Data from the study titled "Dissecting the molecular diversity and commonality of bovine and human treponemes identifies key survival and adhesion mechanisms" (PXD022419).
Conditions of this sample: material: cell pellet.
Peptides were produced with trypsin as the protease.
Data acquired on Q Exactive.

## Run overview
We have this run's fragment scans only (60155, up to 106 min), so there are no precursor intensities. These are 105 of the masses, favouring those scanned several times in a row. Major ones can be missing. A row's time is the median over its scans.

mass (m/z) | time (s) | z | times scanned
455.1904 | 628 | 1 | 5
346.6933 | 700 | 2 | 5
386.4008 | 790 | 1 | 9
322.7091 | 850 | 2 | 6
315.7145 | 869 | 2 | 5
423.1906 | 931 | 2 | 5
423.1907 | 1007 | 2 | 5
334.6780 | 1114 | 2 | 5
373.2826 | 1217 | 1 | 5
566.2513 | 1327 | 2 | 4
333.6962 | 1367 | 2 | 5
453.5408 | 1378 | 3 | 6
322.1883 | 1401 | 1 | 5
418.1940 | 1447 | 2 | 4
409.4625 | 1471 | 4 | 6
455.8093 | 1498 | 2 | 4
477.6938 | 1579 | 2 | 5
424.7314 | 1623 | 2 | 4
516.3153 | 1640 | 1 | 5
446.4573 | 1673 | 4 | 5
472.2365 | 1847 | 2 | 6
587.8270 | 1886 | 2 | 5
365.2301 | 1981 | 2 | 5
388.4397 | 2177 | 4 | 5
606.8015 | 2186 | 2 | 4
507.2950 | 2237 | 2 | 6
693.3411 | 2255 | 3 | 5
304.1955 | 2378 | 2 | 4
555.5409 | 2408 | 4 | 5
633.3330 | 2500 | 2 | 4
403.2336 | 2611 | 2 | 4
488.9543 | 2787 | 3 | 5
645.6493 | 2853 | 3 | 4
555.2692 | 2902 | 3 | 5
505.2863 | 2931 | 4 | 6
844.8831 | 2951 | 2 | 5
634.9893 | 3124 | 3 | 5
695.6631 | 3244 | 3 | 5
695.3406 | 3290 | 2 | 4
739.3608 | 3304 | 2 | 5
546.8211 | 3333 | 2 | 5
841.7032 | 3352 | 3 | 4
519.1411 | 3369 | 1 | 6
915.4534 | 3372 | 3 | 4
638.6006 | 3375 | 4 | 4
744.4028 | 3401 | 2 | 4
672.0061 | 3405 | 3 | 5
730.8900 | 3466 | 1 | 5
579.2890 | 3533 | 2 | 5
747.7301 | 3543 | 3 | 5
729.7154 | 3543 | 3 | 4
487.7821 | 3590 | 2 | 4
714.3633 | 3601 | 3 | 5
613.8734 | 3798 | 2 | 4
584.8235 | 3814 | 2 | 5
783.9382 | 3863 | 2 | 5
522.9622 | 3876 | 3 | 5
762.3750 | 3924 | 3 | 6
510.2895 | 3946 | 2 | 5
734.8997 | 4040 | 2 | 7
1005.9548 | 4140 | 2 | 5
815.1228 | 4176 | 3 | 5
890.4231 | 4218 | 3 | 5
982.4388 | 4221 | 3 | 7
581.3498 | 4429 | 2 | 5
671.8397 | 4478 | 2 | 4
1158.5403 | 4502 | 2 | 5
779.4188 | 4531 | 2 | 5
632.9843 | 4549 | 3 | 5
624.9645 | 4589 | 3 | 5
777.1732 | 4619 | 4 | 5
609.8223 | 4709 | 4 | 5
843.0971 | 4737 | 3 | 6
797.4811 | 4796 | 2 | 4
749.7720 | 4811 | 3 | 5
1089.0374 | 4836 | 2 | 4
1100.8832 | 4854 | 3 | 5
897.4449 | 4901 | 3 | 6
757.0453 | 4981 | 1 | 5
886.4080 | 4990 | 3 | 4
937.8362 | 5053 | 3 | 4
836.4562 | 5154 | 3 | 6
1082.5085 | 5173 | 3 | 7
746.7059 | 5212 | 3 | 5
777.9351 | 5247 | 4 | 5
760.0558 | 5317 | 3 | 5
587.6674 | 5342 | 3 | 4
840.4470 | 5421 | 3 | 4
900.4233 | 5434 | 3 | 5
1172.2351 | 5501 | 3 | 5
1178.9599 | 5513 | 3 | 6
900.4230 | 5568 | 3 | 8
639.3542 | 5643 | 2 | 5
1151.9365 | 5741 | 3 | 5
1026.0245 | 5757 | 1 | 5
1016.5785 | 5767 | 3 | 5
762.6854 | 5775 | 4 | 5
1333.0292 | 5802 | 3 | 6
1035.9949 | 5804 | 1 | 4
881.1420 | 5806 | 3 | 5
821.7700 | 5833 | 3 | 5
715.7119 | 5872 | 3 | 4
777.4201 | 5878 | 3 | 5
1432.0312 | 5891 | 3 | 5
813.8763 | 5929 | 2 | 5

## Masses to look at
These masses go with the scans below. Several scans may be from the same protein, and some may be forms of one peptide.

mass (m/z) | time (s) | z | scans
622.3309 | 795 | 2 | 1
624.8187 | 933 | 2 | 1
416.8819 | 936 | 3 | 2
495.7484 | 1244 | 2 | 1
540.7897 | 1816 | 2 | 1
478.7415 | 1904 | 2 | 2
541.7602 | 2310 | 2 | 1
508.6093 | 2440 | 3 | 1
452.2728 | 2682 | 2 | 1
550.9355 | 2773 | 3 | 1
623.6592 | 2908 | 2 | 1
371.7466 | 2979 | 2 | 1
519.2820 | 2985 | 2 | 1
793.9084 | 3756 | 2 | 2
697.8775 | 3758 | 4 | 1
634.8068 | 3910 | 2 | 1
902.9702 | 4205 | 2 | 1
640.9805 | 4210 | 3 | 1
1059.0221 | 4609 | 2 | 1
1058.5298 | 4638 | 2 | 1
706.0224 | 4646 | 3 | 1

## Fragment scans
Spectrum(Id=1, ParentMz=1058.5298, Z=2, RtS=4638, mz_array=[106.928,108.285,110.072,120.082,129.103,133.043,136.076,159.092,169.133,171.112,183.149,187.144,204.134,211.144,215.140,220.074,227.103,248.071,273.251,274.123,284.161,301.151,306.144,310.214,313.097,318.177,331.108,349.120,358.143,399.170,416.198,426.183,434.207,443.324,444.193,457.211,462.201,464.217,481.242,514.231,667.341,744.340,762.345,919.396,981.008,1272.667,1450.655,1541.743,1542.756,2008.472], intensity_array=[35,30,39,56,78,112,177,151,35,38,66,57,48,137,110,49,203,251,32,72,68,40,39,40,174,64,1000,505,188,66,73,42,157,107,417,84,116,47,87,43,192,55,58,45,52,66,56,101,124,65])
Fragment matches:
| m/z | ion |
|---|---|
| 204.134 | y2 +GK |
| 318.177 | y3 +N |
| 481.242 | y4 +Y |
| 667.341 | y6 +SV |
| 248.071 | b2 +C(+57.02)S |
| 349.120 | b3 +T |
| 462.201 | b4 +I |
| 129.103 | y1-H2O |
| 301.151 | y3-NH3 |
| 464.217 | y4-NH3 |
| 331.108 | b3-H2O |
| 444.193 | b4-H2O |
| 133.043 | a1 |
| 220.074 | a2 |
| 434.207 | a4 |
| 183.149 | internal IP-CO |
| 187.144 | internal TI-CO |
| 211.144 | internal IP |
| 215.140 | internal TI |
| 227.103 | internal PE |
| 306.144 | internal GFT |
| 358.143 | internal PEM |
| 457.211 | internal PEMV |
| 514.231 | internal PEMVG |
| 120.082 | immonium F |
| 136.076 | immonium Y |
Rank 1: C(+57.02)STIIPEMVGFTISVYNGK [probable, 90%]
Protein: Small ribosomal subunit protein uS19 (rpsS, A0A0B7H047, Treponema phagedenis)

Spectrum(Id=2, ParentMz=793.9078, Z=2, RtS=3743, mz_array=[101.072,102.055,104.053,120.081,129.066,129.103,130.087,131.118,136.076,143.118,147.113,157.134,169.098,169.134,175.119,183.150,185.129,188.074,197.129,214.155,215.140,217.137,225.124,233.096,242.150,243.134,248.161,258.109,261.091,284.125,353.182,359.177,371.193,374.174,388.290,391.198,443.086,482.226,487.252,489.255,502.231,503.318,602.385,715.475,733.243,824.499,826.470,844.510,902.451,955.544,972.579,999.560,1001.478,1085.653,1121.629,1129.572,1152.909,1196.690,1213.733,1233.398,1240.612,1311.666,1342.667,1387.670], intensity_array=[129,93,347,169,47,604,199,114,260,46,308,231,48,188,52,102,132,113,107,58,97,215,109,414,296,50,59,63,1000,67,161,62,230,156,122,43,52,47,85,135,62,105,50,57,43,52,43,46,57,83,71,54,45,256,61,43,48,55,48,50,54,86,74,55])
Fragment matches:
| m/z | ion |
|---|---|
| 147.113 | y1 +K |
| 1387.670 | y13 |
| 487.252 | b5 |
| 1311.666 | b13 |
| 129.103 | y1-H2O |
| 130.087 | y1-NH3 |
| 101.072 | immonium Q |
| 102.055 | immonium E |
Rank 1: KAGETVQSANPEVEK [probable, 85%]
Protein: D-alanyl-D-alanine carboxypeptidase (HNP76_001427, A0A7W8G8Y5, Treponema ruminis)
Likely interfering peptide: MEIQLQELVDKIK/2 at m/z 793.95, with b2 261.091, b3 374.174, y3 388.290, b4 502.231, y4 503.318, y5 602.385, y6 715.475, y7 844.510, y8 972.579, y9 1085.653

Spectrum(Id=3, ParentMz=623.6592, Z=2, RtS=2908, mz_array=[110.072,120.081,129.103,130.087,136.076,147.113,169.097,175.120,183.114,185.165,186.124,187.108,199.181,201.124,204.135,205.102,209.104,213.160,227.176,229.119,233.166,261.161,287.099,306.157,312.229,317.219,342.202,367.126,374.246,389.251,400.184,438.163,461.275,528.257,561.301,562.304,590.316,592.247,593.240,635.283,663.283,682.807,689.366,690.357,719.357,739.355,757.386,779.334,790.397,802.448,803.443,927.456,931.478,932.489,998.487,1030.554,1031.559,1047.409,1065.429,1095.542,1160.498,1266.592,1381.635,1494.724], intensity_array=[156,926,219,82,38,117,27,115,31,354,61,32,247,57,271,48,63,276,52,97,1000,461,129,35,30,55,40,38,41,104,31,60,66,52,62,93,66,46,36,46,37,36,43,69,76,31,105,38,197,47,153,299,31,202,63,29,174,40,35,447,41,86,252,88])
Fragment matches: nothing assigned
Rank 1: unknown
Seems to contain ions of: FIIIDGNPAHAEEGSLGK/3 at m/z 623.33, with y1 147.113, y2 204.135, b2 261.161, y3 317.219, b3 374.246, y5 461.275, y6 590.316, y7 719.357, y8 790.397, y9 927.456, y10 998.487, y11 1095.542, y14 1381.635, y15 1494.724

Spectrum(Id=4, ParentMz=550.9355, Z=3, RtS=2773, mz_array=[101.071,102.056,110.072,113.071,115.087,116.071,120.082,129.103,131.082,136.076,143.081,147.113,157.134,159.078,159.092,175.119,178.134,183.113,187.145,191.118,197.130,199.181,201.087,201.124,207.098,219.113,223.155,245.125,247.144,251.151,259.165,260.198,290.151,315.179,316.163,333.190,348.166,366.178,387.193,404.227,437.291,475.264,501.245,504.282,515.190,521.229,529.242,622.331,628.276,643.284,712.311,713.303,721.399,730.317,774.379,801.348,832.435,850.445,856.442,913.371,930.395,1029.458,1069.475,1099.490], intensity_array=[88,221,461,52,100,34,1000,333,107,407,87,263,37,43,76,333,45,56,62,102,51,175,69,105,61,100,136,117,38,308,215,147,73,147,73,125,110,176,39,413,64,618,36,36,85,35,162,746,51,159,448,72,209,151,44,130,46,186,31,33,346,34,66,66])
Fragment matches:
| m/z | ion |
|---|---|
| 175.119 | y1 +R |
| 333.190 | y3 +AS |
| 404.227 | y4 +A |
| 475.264 | y5 +A |
| 622.331 | y6 +F |
| 721.399 | y7 +V |
| 850.445 | y8 +E |
| 251.151 | b2 +HL |
| 366.178 | b3 +D |
| 529.242 | b4 +Y |
| 643.284 | b5 +N |
| 730.317 | b6 +S |
| 801.348 | b7 +A |
| 930.395 | b8 +E |
| 1029.458 | b9 +V |
| 245.125 | y2-NH3 |
| 315.179 | y3-H2O |
| 316.163 | y3-NH3 |
| 832.435 | y8-H2O |
| 348.166 | b3-H2O |
| 712.311 | b6-H2O |
| 913.371 | b8-NH3 |
| 223.155 | a2 |
| 501.245 | a4 |
| 115.087 | internal AA-CO |
| 131.082 | internal SA-CO |
| 143.081 | internal AA |
| 159.078 | internal SA |
| 191.118 | internal FA-CO |
| 201.087 | internal AE |
| 219.113 | internal FA |
| 247.144 | internal VF |
| 290.151 | internal FAA |
| 102.056 | immonium E |
| 110.072 | immonium H |
| 120.082 | immonium F |
| 136.076 | immonium Y |
Rank 1: HLDYNSAEVFAAASR [secure, 99%]
Protein: Bifunctional oligoribonuclease/PAP phosphatase NrnA (FUT82_07670, A0A0B7H026, Treponema phagedenis)

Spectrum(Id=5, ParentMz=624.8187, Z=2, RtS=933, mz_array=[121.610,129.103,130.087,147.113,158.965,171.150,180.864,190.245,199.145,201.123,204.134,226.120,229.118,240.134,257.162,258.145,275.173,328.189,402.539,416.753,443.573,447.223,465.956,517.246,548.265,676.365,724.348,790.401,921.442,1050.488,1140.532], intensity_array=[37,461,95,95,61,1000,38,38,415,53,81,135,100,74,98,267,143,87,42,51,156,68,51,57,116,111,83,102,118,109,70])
Fragment matches:
| m/z | ion |
|---|---|
| 147.113 | y1 +K |
| 275.173 | y2 +Q |
| 447.223 | y4 +GD |
| 548.265 | y5 +T |
| 676.365 | y6 +K |
| 790.401 | y7 +N |
| 921.442 | y8 +M |
| 1050.488 | y9 +E |
| 199.145 | b2 +VV |
| 328.189 | b3 +E |
| 129.103 | y1-H2O |
| 130.087 | y1-NH3 |
| 257.162 | y2-H2O |
| 258.145 | y2-NH3 |
| 171.150 | a2 |
| 201.123 | internal VE-CO |
| 229.118 | internal VE |
Rank 1: VVEMNKTGDQK [secure, 99%]
Protein: Small ribosomal subunit protein uS19 (rpsS, A0A0B7H047, Treponema phagedenis)

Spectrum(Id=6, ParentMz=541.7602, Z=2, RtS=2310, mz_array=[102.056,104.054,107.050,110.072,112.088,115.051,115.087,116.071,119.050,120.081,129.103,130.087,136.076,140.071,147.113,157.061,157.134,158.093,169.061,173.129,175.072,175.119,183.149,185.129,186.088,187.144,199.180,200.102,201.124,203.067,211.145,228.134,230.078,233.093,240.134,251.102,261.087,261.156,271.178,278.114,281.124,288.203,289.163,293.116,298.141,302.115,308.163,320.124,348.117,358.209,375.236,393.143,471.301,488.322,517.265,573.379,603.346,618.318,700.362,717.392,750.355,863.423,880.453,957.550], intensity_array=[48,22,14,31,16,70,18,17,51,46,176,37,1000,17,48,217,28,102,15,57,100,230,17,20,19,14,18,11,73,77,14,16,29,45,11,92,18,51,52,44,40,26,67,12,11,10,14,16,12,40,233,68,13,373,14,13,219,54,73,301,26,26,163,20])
Fragment matches:
| m/z | ion |
|---|---|
| 175.119 | y1 +R |
| 288.203 | y2 +L |
| 375.236 | y3 +S |
| 488.322 | y4 +I |
| 603.346 | y5 +D |
| 717.392 | y6 +N |
| 880.453 | y7 +Y |
| 203.067 | b2 +SD |
| 158.093 | y1-NH3 |
| 271.178 | y2-NH3 |
| 358.209 | y3-NH3 |
| 700.362 | y6-NH3 |
| 863.423 | y7-NH3 |
| 348.117 | b3-H2O |
| 175.072 | a2 |
| 173.129 | internal IS-CO |
| 201.124 | internal IS |
| 230.078 | internal ND |
| 278.114 | internal YN |
| 393.143 | internal DYN |
| 112.088 | immonium R-NH3 |
| 136.076 | immonium Y |
Rank 1: SDYNDISLR [secure, 99%]
Protein: HD domain-containing protein (FUT82_11320, A0A0B7GQB0, Treponema phagedenis)

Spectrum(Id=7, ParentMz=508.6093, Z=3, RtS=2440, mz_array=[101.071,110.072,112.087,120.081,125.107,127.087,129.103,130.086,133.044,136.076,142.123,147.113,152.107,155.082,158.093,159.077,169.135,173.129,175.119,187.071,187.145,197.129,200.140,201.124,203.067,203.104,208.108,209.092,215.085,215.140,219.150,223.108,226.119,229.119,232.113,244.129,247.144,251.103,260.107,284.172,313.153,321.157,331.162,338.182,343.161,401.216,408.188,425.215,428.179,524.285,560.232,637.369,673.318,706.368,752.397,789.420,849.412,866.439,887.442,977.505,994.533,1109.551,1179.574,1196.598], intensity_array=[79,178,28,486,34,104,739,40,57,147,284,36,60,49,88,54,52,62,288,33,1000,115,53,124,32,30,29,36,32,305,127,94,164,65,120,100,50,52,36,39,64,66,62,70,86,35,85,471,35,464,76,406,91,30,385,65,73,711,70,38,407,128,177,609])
Fragment matches:
| m/z | ion |
|---|---|
| 175.119 | y1 +R |
| 338.182 | y2 +Y |
| 425.215 | y3 +S |
| 524.285 | y4 +V |
| 637.369 | y5 +L |
| 752.397 | y6 +D |
| 866.439 | y7 +N |
| 994.533 | y8 +K |
| 1109.551 | y9 +D |
| 1196.598 | y10 +S |
| 215.140 | b2 +IT |
| 887.442 | b8 |
| 158.093 | y1-NH3 |
| 321.157 | y2-NH3 |
| 408.188 | y3-NH3 |
| 849.412 | y7-NH3 |
| 977.505 | y8-NH3 |
| 1179.574 | y10-NH3 |
| 197.129 | b2-H2O |
| 187.145 | a2 |
| 173.129 | internal IS-CO |
| 201.124 | internal IS |
| 203.067 | internal SD |
| 223.108 | internal SY-CO |
| 229.119 | internal DL |
| 244.129 | internal DK |
| 251.103 | internal SY |
| 313.153 | internal SDK-H2O |
| 331.162 | internal SDK |
| 343.161 | internal NDL |
| 112.087 | immonium R-NH3 |
| 136.076 | immonium Y |
Rank 1: ITISDKNDLVSYR [secure, 99%]
Protein: Lipoprotein (FUT82_08160, A0AAE6ITR1, Treponema phagedenis)

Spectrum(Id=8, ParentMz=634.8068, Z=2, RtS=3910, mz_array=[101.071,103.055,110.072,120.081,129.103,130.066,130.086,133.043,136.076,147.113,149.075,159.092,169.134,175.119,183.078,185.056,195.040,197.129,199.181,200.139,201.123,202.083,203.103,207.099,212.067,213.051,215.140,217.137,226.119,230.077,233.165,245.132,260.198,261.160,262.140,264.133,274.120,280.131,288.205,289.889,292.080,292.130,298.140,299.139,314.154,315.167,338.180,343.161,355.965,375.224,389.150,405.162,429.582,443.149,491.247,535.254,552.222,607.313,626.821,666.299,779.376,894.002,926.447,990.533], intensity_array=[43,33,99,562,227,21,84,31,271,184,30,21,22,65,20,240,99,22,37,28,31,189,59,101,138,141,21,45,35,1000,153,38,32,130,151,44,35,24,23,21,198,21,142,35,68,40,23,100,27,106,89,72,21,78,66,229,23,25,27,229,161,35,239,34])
Fragment matches:
| m/z | ion |
|---|---|
| 147.113 | y1 +K |
| 262.140 | y2 +D |
| 375.224 | y3 +L |
| 535.254 | y4 +C(+57.02) |
| 666.299 | y5 +M |
| 779.376 | y6 +I |
| 926.447 | y7 +F |
| 230.077 | b2 +DN |
| 343.161 | b3 +I |
| 129.103 | y1-H2O |
| 130.086 | y1-NH3 |
| 212.067 | b2-H2O |
| 213.051 | b2-NH3 |
| 202.083 | a2 |
| 315.167 | a3 |
| 217.137 | internal IM-CO |
| 233.165 | internal IF-CO |
| 245.132 | internal IM |
| 261.160 | internal IF |
| 274.120 | internal C(+57.02)L |
| 292.080 | internal MC(+57.02) |
| 389.150 | internal C(+57.02)LD |
| 405.162 | internal IMC(+57.02) |
| 120.081 | immonium F |
| 133.043 | immonium C(cam) |
Rank 1: DNIFIMC(+57.02)LDK [secure, 99%]
Protein: Lipoprotein (FUT82_08160, A0AAE6ITR1, Treponema phagedenis)

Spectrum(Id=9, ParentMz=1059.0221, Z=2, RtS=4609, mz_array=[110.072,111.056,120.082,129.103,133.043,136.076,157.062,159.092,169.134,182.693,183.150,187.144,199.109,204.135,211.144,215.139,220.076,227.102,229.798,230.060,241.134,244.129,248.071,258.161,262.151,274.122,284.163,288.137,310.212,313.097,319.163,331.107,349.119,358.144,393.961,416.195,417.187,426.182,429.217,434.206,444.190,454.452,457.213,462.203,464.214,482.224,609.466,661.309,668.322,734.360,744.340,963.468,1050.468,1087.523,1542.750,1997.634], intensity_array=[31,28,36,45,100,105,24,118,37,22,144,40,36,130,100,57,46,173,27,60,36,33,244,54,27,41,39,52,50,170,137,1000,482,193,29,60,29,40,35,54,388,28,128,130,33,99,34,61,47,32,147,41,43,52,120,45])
Against scan 1, the neutral mass is about 0.98 Da heavier. The peaks in common include that scan's b2, b3, b4 and y2. Shifted by that mass: that scan's y3 to 319.163, y4 to 482.224, y6 to 668.322.
Fragment matches:
| m/z | ion |
|---|---|
| 204.135 | y2 +GK |
| 319.163 | y3 +N(+0.98) |
| 482.224 | y4 +Y |
| 668.322 | y6 +SV |
| 1542.750 | y14 |
| 248.071 | b2 +C(+57.02)S |
| 349.119 | b3 +T |
| 462.203 | b4 +I |
| 129.103 | y1-H2O |
| 464.214 | y4-H2O |
| 230.060 | b2-H2O |
| 331.107 | b3-H2O |
| 444.190 | b4-H2O |
| 133.043 | a1 |
| 220.076 | a2 |
| 434.206 | a4 |
| 183.150 | internal IP-CO |
| 187.144 | internal TI-CO |
| 199.109 | internal PE-CO |
| 211.144 | internal IP |
| 215.139 | internal TI |
| 227.102 | internal PE |
| 288.137 | internal MVG |
| 358.144 | internal PEM |
| 457.213 | internal PEMV |
| 120.082 | immonium F |
| 136.076 | immonium Y |
Rank 1: C(+57.02)STIIPEMVGFTISVYN(+0.98)GK [probable, 90%]
Protein: Small ribosomal subunit protein uS19 (rpsS, A0A0B7H047, Treponema phagedenis)

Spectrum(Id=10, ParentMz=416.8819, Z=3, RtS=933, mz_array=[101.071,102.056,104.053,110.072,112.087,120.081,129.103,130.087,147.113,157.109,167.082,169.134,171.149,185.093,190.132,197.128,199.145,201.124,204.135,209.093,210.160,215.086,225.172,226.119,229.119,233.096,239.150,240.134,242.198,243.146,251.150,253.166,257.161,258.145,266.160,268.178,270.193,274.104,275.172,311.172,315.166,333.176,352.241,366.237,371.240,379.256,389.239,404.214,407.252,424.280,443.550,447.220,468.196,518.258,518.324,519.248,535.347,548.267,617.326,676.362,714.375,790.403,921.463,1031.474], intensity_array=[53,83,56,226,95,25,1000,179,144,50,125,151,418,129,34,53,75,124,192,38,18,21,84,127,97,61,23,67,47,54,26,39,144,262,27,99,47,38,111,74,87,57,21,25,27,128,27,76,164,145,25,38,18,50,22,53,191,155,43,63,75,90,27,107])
Same neutral mass as scan 5, in a different charge state and at about the same time. Shared peaks include that scan's b2, y1, y2, y4, y5, y6 and y7.
Fragment matches:
| m/z | ion |
|---|---|
| 147.113 | y1 +K |
| 275.172 | y2 +Q |
| 447.220 | y4 +GD |
| 548.267 | y5 +T |
| 676.362 | y6 +K |
| 790.403 | y7 +N |
| 199.145 | b2 +VV |
| 129.103 | y1-H2O |
| 130.087 | y1-NH3 |
| 257.161 | y2-H2O |
| 258.145 | y2-NH3 |
| 171.149 | a2 |
| 274.104 | internal TGD |
| 101.071 | immonium Q |
| 102.056 | immonium E |
| 104.053 | immonium M |
Rank 1: VVEMNKTGDQK [secure, 99%]
Protein: Small ribosomal subunit protein uS19 (rpsS, A0A0B7H047, Treponema phagedenis)
Likely interfering peptide: RIHKPVNAEGK/3 at m/z 416.91, with y2 204.135, b2 270.193, y3 333.176, y4 404.214, b3 407.252, y5 518.258, b4 535.347, y6 617.326, y7 714.375

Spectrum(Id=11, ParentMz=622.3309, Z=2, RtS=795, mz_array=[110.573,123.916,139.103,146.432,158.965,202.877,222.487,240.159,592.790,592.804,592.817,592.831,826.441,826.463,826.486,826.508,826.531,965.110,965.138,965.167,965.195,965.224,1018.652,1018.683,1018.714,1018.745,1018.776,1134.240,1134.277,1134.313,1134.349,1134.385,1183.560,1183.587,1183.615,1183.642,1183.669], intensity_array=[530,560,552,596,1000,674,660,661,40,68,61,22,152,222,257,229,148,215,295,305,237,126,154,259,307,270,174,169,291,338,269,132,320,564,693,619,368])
Fragment matches: nothing assigned
Rank 1: not identified

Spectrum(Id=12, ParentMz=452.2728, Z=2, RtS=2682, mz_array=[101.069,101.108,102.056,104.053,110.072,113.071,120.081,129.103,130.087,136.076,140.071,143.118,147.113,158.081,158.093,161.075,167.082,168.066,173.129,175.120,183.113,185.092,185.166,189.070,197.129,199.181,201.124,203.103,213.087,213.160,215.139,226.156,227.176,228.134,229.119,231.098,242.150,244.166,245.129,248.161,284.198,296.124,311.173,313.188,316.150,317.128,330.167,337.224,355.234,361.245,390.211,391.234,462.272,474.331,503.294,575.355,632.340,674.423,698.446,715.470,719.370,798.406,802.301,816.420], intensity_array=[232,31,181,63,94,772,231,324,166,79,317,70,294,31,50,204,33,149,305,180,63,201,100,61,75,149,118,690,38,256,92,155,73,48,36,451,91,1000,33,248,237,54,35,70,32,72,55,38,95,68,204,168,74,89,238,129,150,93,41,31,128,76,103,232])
Fragment matches:
| m/z | ion |
|---|---|
| 147.113 | y1 +K |
| 248.161 | y2 +T |
| 361.245 | y3 +I |
| 474.331 | y4 +L |
| 715.470 | y6 +QL |
| 189.070 | b2 +GM |
| 317.128 | b3 +Q |
| 129.103 | y1-H2O |
| 130.087 | y1-NH3 |
| 698.446 | y6-NH3 |
| 161.075 | a2 |
| 101.108 | immonium K |
| 104.053 | immonium M |
Rank 1: GMQLLITK [probable, 90%]
Protein: HD domain-containing protein (FUT82_11320, A0A0B7GQB0, Treponema phagedenis)
Likely interfering peptide: TEVLAFPK/2 at m/z 452.76, with b2 231.098, y2 244.166, b3 330.167, y3 391.234, y4 462.272, y5 575.355, y6 674.423

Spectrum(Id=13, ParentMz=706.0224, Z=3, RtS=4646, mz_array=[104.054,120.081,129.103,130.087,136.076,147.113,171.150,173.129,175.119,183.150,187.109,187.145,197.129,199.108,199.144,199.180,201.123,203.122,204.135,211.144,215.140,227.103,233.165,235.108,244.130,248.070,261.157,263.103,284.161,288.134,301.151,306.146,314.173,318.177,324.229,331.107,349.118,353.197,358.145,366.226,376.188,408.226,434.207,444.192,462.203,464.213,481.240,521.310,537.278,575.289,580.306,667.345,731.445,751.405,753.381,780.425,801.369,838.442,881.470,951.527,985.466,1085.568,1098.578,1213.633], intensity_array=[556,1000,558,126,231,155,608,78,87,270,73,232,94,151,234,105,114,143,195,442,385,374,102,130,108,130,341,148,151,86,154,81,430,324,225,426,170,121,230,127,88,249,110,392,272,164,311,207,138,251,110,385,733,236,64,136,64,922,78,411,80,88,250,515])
Same neutral mass as scan 1, at another charge and at about the same time. Recurring here: scan 1's b2, b3, b4, y2, y3, y4 and y6.
Fragment matches:
| m/z | ion |
|---|---|
| 147.113 | y1 +K |
| 204.135 | y2 +G |
| 318.177 | y3 +N |
| 481.240 | y4 +Y |
| 580.306 | y5 +V |
| 667.345 | y6 +S |
| 780.425 | y7 +I |
| 881.470 | y8 +T |
| 1085.568 | y10 +GF |
| 248.070 | b2 +C(+57.02)S |
| 349.118 | b3 +T |
| 462.203 | b4 +I |
| 575.289 | b5 +I |
| 801.369 | b7 +PE |
| 129.103 | y1-H2O |
| 130.087 | y1-NH3 |
| 187.109 | y2-NH3 |
| 301.151 | y3-NH3 |
| 464.213 | y4-NH3 |
| 331.107 | b3-H2O |
| 444.192 | b4-H2O |
| 434.207 | a4 |
| 288.134 | internal GFT-H2O |
| 306.146 | internal GFT |
| 324.229 | internal IIP |
| 358.145 | internal PEM |
| 104.054 | immonium M |
| 120.081 | immonium F |
| 136.076 | immonium Y |
Rank 1: C(+57.02)STIIPEMVGFTISVYNGK [secure, 99%]
Protein: Small ribosomal subunit protein uS19 (rpsS, A0A0B7H047, Treponema phagedenis)
Likely interfering peptide: VVDFLSTLFQSR/2 at m/z 706.39, with y1 175.119, b2 199.144, b3 314.173, y4 537.278, y6 751.405, y7 838.442, y8 951.527

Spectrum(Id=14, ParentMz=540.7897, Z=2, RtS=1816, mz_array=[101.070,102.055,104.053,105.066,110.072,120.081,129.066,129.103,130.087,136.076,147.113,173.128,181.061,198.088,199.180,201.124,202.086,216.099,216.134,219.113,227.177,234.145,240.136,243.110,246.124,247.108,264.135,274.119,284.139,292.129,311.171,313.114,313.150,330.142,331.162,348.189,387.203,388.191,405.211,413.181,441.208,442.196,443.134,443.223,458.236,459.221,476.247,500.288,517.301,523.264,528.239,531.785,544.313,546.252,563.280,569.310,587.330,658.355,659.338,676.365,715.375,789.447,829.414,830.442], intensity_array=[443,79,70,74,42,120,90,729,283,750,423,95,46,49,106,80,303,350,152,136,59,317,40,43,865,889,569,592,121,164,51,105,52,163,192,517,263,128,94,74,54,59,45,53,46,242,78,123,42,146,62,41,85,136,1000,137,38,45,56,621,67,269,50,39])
Fragment matches:
| m/z | ion |
|---|---|
| 147.113 | y1 +K |
| 234.145 | y2 +S |
| 348.189 | y3 +N |
| 476.247 | y4 +Q |
| 563.280 | y5 +S |
| 676.365 | y6 +L |
| 789.447 | y7 +L |
| 292.129 | b2 +QY |
| 405.211 | b3 +L |
| 129.103 | y1-H2O |
| 130.087 | y1-NH3 |
| 216.134 | y2-H2O |
| 331.162 | y3-NH3 |
| 458.236 | y4-H2O |
| 459.221 | y4-NH3 |
| 546.252 | y5-NH3 |
| 658.355 | y6-H2O |
| 659.338 | y6-NH3 |
| 274.119 | b2-H2O |
| 387.203 | b3-H2O |
| 388.191 | b3-NH3 |
| 500.288 | b4-H2O |
| 715.375 | b6-H2O |
| 829.414 | b7-H2O |
| 101.070 | a1 |
| 264.135 | a2 |
| 531.785 | p-H2O 2+ |
| 173.128 | internal LS-CO |
| 198.088 | internal SQ-H2O |
| 199.180 | internal LL-CO |
| 201.124 | internal LS |
| 216.099 | internal SQ |
| 227.177 | internal LL |
| 243.110 | internal QN |
| 330.142 | internal SQN |
| 443.223 | internal LSQN |
| 136.076 | immonium Y |
Rank 1: QYLLSQNSK [secure, 99%]
Protein: Lipoprotein (FUT82_08160, A0AAE6ITR1, Treponema phagedenis)

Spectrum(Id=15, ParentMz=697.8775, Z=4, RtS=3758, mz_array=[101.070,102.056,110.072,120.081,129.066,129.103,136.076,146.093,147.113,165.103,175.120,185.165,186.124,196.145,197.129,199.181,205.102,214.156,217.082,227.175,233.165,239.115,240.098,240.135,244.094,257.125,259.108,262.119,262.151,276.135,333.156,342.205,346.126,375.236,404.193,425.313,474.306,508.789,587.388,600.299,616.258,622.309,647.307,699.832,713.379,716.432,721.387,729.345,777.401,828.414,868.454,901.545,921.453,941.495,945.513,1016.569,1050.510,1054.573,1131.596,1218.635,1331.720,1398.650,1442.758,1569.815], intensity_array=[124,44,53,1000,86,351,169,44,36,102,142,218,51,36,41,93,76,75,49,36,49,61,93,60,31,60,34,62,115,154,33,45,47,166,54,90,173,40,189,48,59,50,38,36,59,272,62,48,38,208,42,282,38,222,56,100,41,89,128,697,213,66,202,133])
Fragment matches:
| m/z | ion |
|---|---|
| 175.120 | y1 +R |
| 262.151 | y2 +S |
| 375.236 | y3 +I |
| 474.306 | y4 +V |
| 587.388 | y5 +L |
| 716.432 | y6 +E |
| 901.545 | y8 +GK |
| 1016.569 | y9 +D |
| 508.789 | y9 2+ |
| 1131.596 | y10 +D |
| 1218.635 | y11 +S |
| 1331.720 | y12 +I |
| 342.205 | b3 +VIE |
| 713.379 | b6 +KNE |
| 828.414 | b7 +D |
| 941.495 | b8 +L |
| 1054.573 | b9 +L |
| 1442.758 | y13-NH3 |
| 721.387 | y13-H2O 2+ |
| 1569.815 | y14-H2O |
| 777.401 | b13-NH3 2+ |
| 185.165 | a2 |
| 186.124 | internal GK |
| 199.181 | internal LL-CO |
| 227.175 | internal LL |
| 244.094 | internal NE |
| 257.125 | internal QQ |
| 276.135 | internal FQ |
| 404.193 | internal FQQ |
| 101.070 | immonium Q |
| 102.056 | immonium E |
| 120.081 | immonium F |
Rank 1: VIEKNEDLLFQQISDDGKELVISR [secure, 99%]
Protein: Lipoprotein (FUT82_08160, A0AAE6ITR1, Treponema phagedenis)

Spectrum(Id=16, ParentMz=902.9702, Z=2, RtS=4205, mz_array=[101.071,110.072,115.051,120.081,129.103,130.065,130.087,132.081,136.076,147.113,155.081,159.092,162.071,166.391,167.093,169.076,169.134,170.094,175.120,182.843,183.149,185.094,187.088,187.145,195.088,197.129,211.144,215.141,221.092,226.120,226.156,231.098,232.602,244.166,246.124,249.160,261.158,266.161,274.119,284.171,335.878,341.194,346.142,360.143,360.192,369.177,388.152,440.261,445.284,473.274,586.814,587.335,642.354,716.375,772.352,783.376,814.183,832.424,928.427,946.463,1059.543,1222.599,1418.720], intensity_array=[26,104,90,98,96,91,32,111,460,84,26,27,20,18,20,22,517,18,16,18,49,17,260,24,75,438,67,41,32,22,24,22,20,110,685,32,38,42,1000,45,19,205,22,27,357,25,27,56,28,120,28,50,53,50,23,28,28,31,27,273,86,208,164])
Fragment matches:
| m/z | ion |
|---|---|
| 147.113 | y1 +K |
| 284.171 | y2 +H |
| 341.194 | y3 +G |
| 440.261 | y4 +V |
| 587.335 | y5 +F |
| 716.375 | y6 +E |
| 946.463 | y8 +TE |
| 1059.543 | y9 +I |
| 1222.599 | y10 +Y |
| 1418.720 | y12 +PV |
| 274.119 | b2 +SW |
| 129.103 | y1-H2O |
| 130.087 | y1-NH3 |
| 266.161 | y2-H2O |
| 246.124 | a2 |
| 167.093 | internal GH-CO |
| 169.134 | internal PV-CO |
| 183.149 | internal IP-CO |
| 187.145 | internal IT-CO |
| 195.088 | internal GH |
| 197.129 | internal PV |
| 211.144 | internal IP |
| 215.141 | internal IT |
| 231.098 | internal TE |
| 360.143 | internal TEE |
| 360.192 | internal PVY |
| 473.274 | internal IPVY |
| 110.072 | immonium H |
| 120.081 | immonium F |
| 136.076 | immonium Y |
| 159.092 | immonium W |
Rank 1: SWIPVYITEEFVGHK [secure, 98%]
Protein: Small ribosomal subunit protein uS19 (rpsS, A0A0B7H047, Treponema phagedenis)

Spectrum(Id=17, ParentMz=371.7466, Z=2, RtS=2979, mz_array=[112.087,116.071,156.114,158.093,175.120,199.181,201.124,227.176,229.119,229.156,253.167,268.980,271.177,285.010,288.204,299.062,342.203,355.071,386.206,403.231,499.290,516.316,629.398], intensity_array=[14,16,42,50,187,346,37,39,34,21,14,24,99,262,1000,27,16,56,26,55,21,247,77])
Fragment matches:
| m/z | ion |
|---|---|
| 403.231 | y4 |
| 516.316 | y5 +I |
| 629.398 | y6 +L |
| 227.176 | b2 +LL |
| 201.124 | y2-NH3 |
| 271.177 | y3-H2O |
| 386.206 | y4-NH3 |
| 499.290 | y5-NH3 |
| 199.181 | a2 |
Rank 1: LLINAAK [uncertain, 40%]; else LLLNAAK [uncertain, 40%]
Leucine and isoleucine cannot be told apart here.
Protein: Probable lipid II flippase MurJ (murJ, A0AA87TFM5, Treponema medium)

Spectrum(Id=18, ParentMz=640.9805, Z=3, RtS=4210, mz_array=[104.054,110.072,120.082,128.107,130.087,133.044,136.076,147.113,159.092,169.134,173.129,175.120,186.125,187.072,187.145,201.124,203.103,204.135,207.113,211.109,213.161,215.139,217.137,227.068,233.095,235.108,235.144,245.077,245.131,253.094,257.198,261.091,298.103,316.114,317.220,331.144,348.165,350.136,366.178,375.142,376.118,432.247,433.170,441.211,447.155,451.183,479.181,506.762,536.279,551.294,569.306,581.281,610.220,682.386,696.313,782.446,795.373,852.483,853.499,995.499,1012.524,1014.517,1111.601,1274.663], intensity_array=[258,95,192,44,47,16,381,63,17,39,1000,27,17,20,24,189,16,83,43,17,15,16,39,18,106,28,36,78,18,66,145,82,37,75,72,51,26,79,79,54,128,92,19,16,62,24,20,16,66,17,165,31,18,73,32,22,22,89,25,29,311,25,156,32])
Fragment matches:
| m/z | ion |
|---|---|
| 147.113 | y1 +K |
| 204.135 | y2 +G |
| 317.220 | y3 +L |
| 432.247 | y4 +D |
| 569.306 | y5 +H |
| 682.386 | y6 +L |
| 852.483 | y8 +GL |
| 1012.524 | y9 +C(+57.02) |
| 506.762 | y9 2+ |
| 1111.601 | y10 +V |
| 1274.663 | y11 +Y |
| 201.124 | b2 +SL |
| 130.087 | y1-NH3 |
| 186.125 | y2-H2O |
| 551.294 | y5-H2O |
| 995.499 | y9-NH3 |
| 173.129 | a2 |
| 187.072 | internal DA |
| 207.113 | internal AY-CO |
| 217.137 | internal LM-CO |
| 227.068 | internal ED-H2O |
| 233.095 | internal ME-CO |
| 235.108 | internal AY |
| 245.077 | internal ED |
| 245.131 | internal LM |
| 253.094 | internal HD |
| 261.091 | internal ME |
| 298.103 | internal EDA-H2O |
| 316.114 | internal EDA |
| 331.144 | internal C(+57.02)GL |
| 350.136 | internal DAY |
| 366.178 | internal LHD |
| 376.118 | internal MED |
| 447.155 | internal MEDA |
| 479.181 | internal EDAY |
| 104.054 | immonium M |
| 110.072 | immonium H |
| 133.044 | immonium C(cam) |
| 136.076 | immonium Y |
Rank 1: SLMEDAYVC(+57.02)GLLHDLGK [secure, 99%]
Protein: HDOD domain-containing protein (FUT82_03620, A0AAE6IS41, Treponema phagedenis)

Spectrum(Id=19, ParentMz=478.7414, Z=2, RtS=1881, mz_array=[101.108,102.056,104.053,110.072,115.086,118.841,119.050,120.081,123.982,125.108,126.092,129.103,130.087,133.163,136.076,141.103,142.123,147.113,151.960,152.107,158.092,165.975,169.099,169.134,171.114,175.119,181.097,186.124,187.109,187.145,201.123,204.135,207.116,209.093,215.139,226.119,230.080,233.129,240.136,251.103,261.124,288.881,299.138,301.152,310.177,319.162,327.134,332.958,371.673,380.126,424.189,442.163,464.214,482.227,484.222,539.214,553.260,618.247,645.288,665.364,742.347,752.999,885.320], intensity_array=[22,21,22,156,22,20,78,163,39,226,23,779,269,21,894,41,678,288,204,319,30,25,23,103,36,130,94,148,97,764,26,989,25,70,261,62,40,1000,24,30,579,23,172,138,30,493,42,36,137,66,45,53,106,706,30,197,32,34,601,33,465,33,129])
Fragment matches:
| m/z | ion |
|---|---|
| 147.113 | y1 +K |
| 204.135 | y2 +G |
| 319.162 | y3 +D |
| 482.227 | y4 +Y |
| 645.288 | y5 +Y |
| 742.347 | y6 +P |
| 371.673 | y6 2+ |
| 215.139 | b2 +LT |
| 129.103 | y1-H2O |
| 130.087 | y1-NH3 |
| 186.124 | y2-H2O |
| 187.109 | y2-NH3 |
| 301.152 | y3-H2O |
| 464.214 | y4-H2O |
| 187.145 | a2 |
| 233.129 | internal PY-CO |
| 261.124 | internal PY |
| 299.138 | internal YY-CO |
| 327.134 | internal YY |
| 424.189 | internal PYY |
| 442.163 | internal YYD |
| 539.214 | internal PYYD |
| 101.108 | immonium K |
| 136.076 | immonium Y |
Rank 1: LTPYYDGK [secure, 99%]
Protein: Bifunctional oligoribonuclease/PAP phosphatase NrnA (FUT82_07670, A0A0B7H026, Treponema phagedenis)

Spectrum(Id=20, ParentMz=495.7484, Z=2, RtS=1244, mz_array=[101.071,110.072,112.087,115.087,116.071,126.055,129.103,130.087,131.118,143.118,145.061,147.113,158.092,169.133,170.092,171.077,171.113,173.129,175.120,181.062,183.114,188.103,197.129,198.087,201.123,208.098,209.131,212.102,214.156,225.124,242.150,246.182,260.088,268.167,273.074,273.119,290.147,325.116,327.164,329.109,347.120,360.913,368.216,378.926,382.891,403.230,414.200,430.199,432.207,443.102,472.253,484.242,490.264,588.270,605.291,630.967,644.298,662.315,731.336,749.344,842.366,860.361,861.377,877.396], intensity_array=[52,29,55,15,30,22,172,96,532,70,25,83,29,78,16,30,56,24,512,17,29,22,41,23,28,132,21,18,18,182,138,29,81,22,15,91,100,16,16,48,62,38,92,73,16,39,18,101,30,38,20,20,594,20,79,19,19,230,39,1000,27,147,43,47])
Fragment matches:
| m/z | ion |
|---|---|
| 175.120 | y1 +R |
| 290.147 | y2 +D |
| 403.230 | y3 +I |
| 490.264 | y4 +S |
| 605.291 | y5 +D |
| 662.315 | y6 +G |
| 749.344 | y7 +S |
| 877.396 | y8 +Q |
| 242.150 | b2 +LQ |
| 588.270 | b6 |
| 158.092 | y1-NH3 |
| 273.119 | y2-NH3 |
| 472.253 | y4-H2O |
| 644.298 | y6-H2O |
| 731.336 | y7-H2O |
| 430.199 | y8-H2O 2+ |
| 225.124 | b2-NH3 |
| 214.156 | a2 |
| 145.061 | internal SG |
| 173.129 | internal SI-CO |
| 183.114 | internal SI-H2O |
| 201.123 | internal SI |
| 260.088 | internal SGD |
| 347.120 | internal SGDS |
| 101.071 | immonium Q |
| 112.087 | immonium R-NH3 |
Rank 1: LQSGDSIDR [secure, 99%]
Protein: Lipoprotein (FUT82_08160, A0AAE6ITR1, Treponema phagedenis)

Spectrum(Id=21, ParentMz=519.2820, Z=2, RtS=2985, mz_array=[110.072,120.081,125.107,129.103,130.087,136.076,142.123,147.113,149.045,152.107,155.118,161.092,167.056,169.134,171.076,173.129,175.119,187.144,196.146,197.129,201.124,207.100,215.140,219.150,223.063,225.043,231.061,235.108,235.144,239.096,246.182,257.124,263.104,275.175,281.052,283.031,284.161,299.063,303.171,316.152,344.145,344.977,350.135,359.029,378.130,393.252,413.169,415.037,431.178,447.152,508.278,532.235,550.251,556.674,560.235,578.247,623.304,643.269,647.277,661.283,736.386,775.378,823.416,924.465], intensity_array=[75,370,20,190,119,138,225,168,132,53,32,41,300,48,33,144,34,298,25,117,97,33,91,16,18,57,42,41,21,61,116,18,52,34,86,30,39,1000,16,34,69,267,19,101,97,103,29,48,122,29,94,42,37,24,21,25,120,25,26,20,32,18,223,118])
Fragment matches:
| m/z | ion |
|---|---|
| 147.113 | y1 +K |
| 246.182 | y2 +V |
| 393.252 | y3 +F |
| 508.278 | y4 +D |
| 623.304 | y5 +D |
| 736.386 | y6 +I |
| 823.416 | y7 +S |
| 924.465 | y8 +T |
| 215.140 | b2 +IT |
| 129.103 | y1-H2O |
| 130.087 | y1-NH3 |
| 197.129 | b2-H2O |
| 284.161 | b3-H2O |
| 187.144 | a2 |
| 316.152 | internal SID |
| 344.145 | internal IDD |
| 378.130 | internal DDF |
| 431.178 | internal SIDD |
| 120.081 | immonium F |
Rank 1: ITSIDDFVK [secure, 99%]
Protein: HDOD domain-containing protein (FUT82_03620, A0AAE6IS41, Treponema phagedenis)

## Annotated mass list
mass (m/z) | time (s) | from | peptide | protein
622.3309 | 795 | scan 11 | unknown | -
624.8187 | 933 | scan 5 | VVEMNKTGDQK | rpsS
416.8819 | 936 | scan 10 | VVEMNKTGDQK | rpsS
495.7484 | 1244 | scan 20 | LQSGDSIDR | Lipoprotein (A0AAE6ITR1)
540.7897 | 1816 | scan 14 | QYLLSQNSK | Lipoprotein (A0AAE6ITR1)
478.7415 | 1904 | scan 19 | LTPYYDGK | Bifunctional oligoribonuclease/PAP phosphatase NrnA (A0A0B7H026)
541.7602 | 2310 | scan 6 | SDYNDISLR | HD domain-containing protein (A0A0B7GQB0)
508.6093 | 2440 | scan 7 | ITISDKNDLVSYR | Lipoprotein (A0AAE6ITR1)
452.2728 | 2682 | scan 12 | GMQLLITK | HD domain-containing protein (A0A0B7GQB0)
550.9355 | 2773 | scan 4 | HLDYNSAEVFAAASR | Bifunctional oligoribonuclease/PAP phosphatase NrnA (A0A0B7H026)
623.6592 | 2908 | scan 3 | unknown | -
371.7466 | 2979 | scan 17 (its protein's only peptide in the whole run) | LLINAAK (I or L uncertain) | murJ (rests on one peptide)
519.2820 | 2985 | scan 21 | ITSIDDFVK | HDOD domain-containing protein (A0AAE6IS41)
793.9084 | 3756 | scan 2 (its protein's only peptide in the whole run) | KAGETVQSANPEVEK | D-alanyl-D-alanine carboxypeptidase (A0A7W8G8Y5) (rests on one peptide)
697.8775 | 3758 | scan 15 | VIEKNEDLLFQQISDDGKELVISR | Lipoprotein (A0AAE6ITR1)
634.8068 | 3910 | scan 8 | DNIFIMC(+57.02)LDK | Lipoprotein (A0AAE6ITR1)
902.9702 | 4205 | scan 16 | SWIPVYITEEFVGHK | rpsS
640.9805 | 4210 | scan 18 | SLMEDAYVC(+57.02)GLLHDLGK | HDOD domain-containing protein (A0AAE6IS41)
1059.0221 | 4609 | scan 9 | C(+57.02)STIIPEMVGFTISVYN(+0.98)GK | rpsS
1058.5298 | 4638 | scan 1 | C(+57.02)STIIPEMVGFTISVYNGK | rpsS
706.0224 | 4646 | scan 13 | C(+57.02)STIIPEMVGFTISVYNGK | rpsS

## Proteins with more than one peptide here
- Scans 1, 5, 9, 10, 13 and 16: 3 peptides of Small ribosomal subunit protein uS19 (rpsS, A0A0B7H047, Treponema phagedenis). These scans cover residues 19-29 and 40-73 of its 95 residues.
- Scans 4 and 19: 2 peptides of Bifunctional oligoribonuclease/PAP phosphatase NrnA (FUT82_07670, A0A0B7H026, Treponema phagedenis). These scans cover residues 173-187 and 221-228 of its 330 residues.
- Scans 6 and 12: 2 peptides of HD domain-containing protein (FUT82_11320, A0A0B7GQB0, Treponema phagedenis). These scans cover residues 125-133 and 178-185 of its 398 residues.
- Scans 7, 8, 14, 15 and 20: 5 peptides of Lipoprotein (FUT82_08160, A0AAE6ITR1, Treponema phagedenis). These scans cover residues 50-58, 85-97, 124-132, 157-166 and 188-211 of its 243 residues.
- Scans 18 and 21: 2 peptides of HDOD domain-containing protein (FUT82_03620, A0AAE6IS41, Treponema phagedenis). These scans cover residues 351-367 and 474-482 of its 497 residues.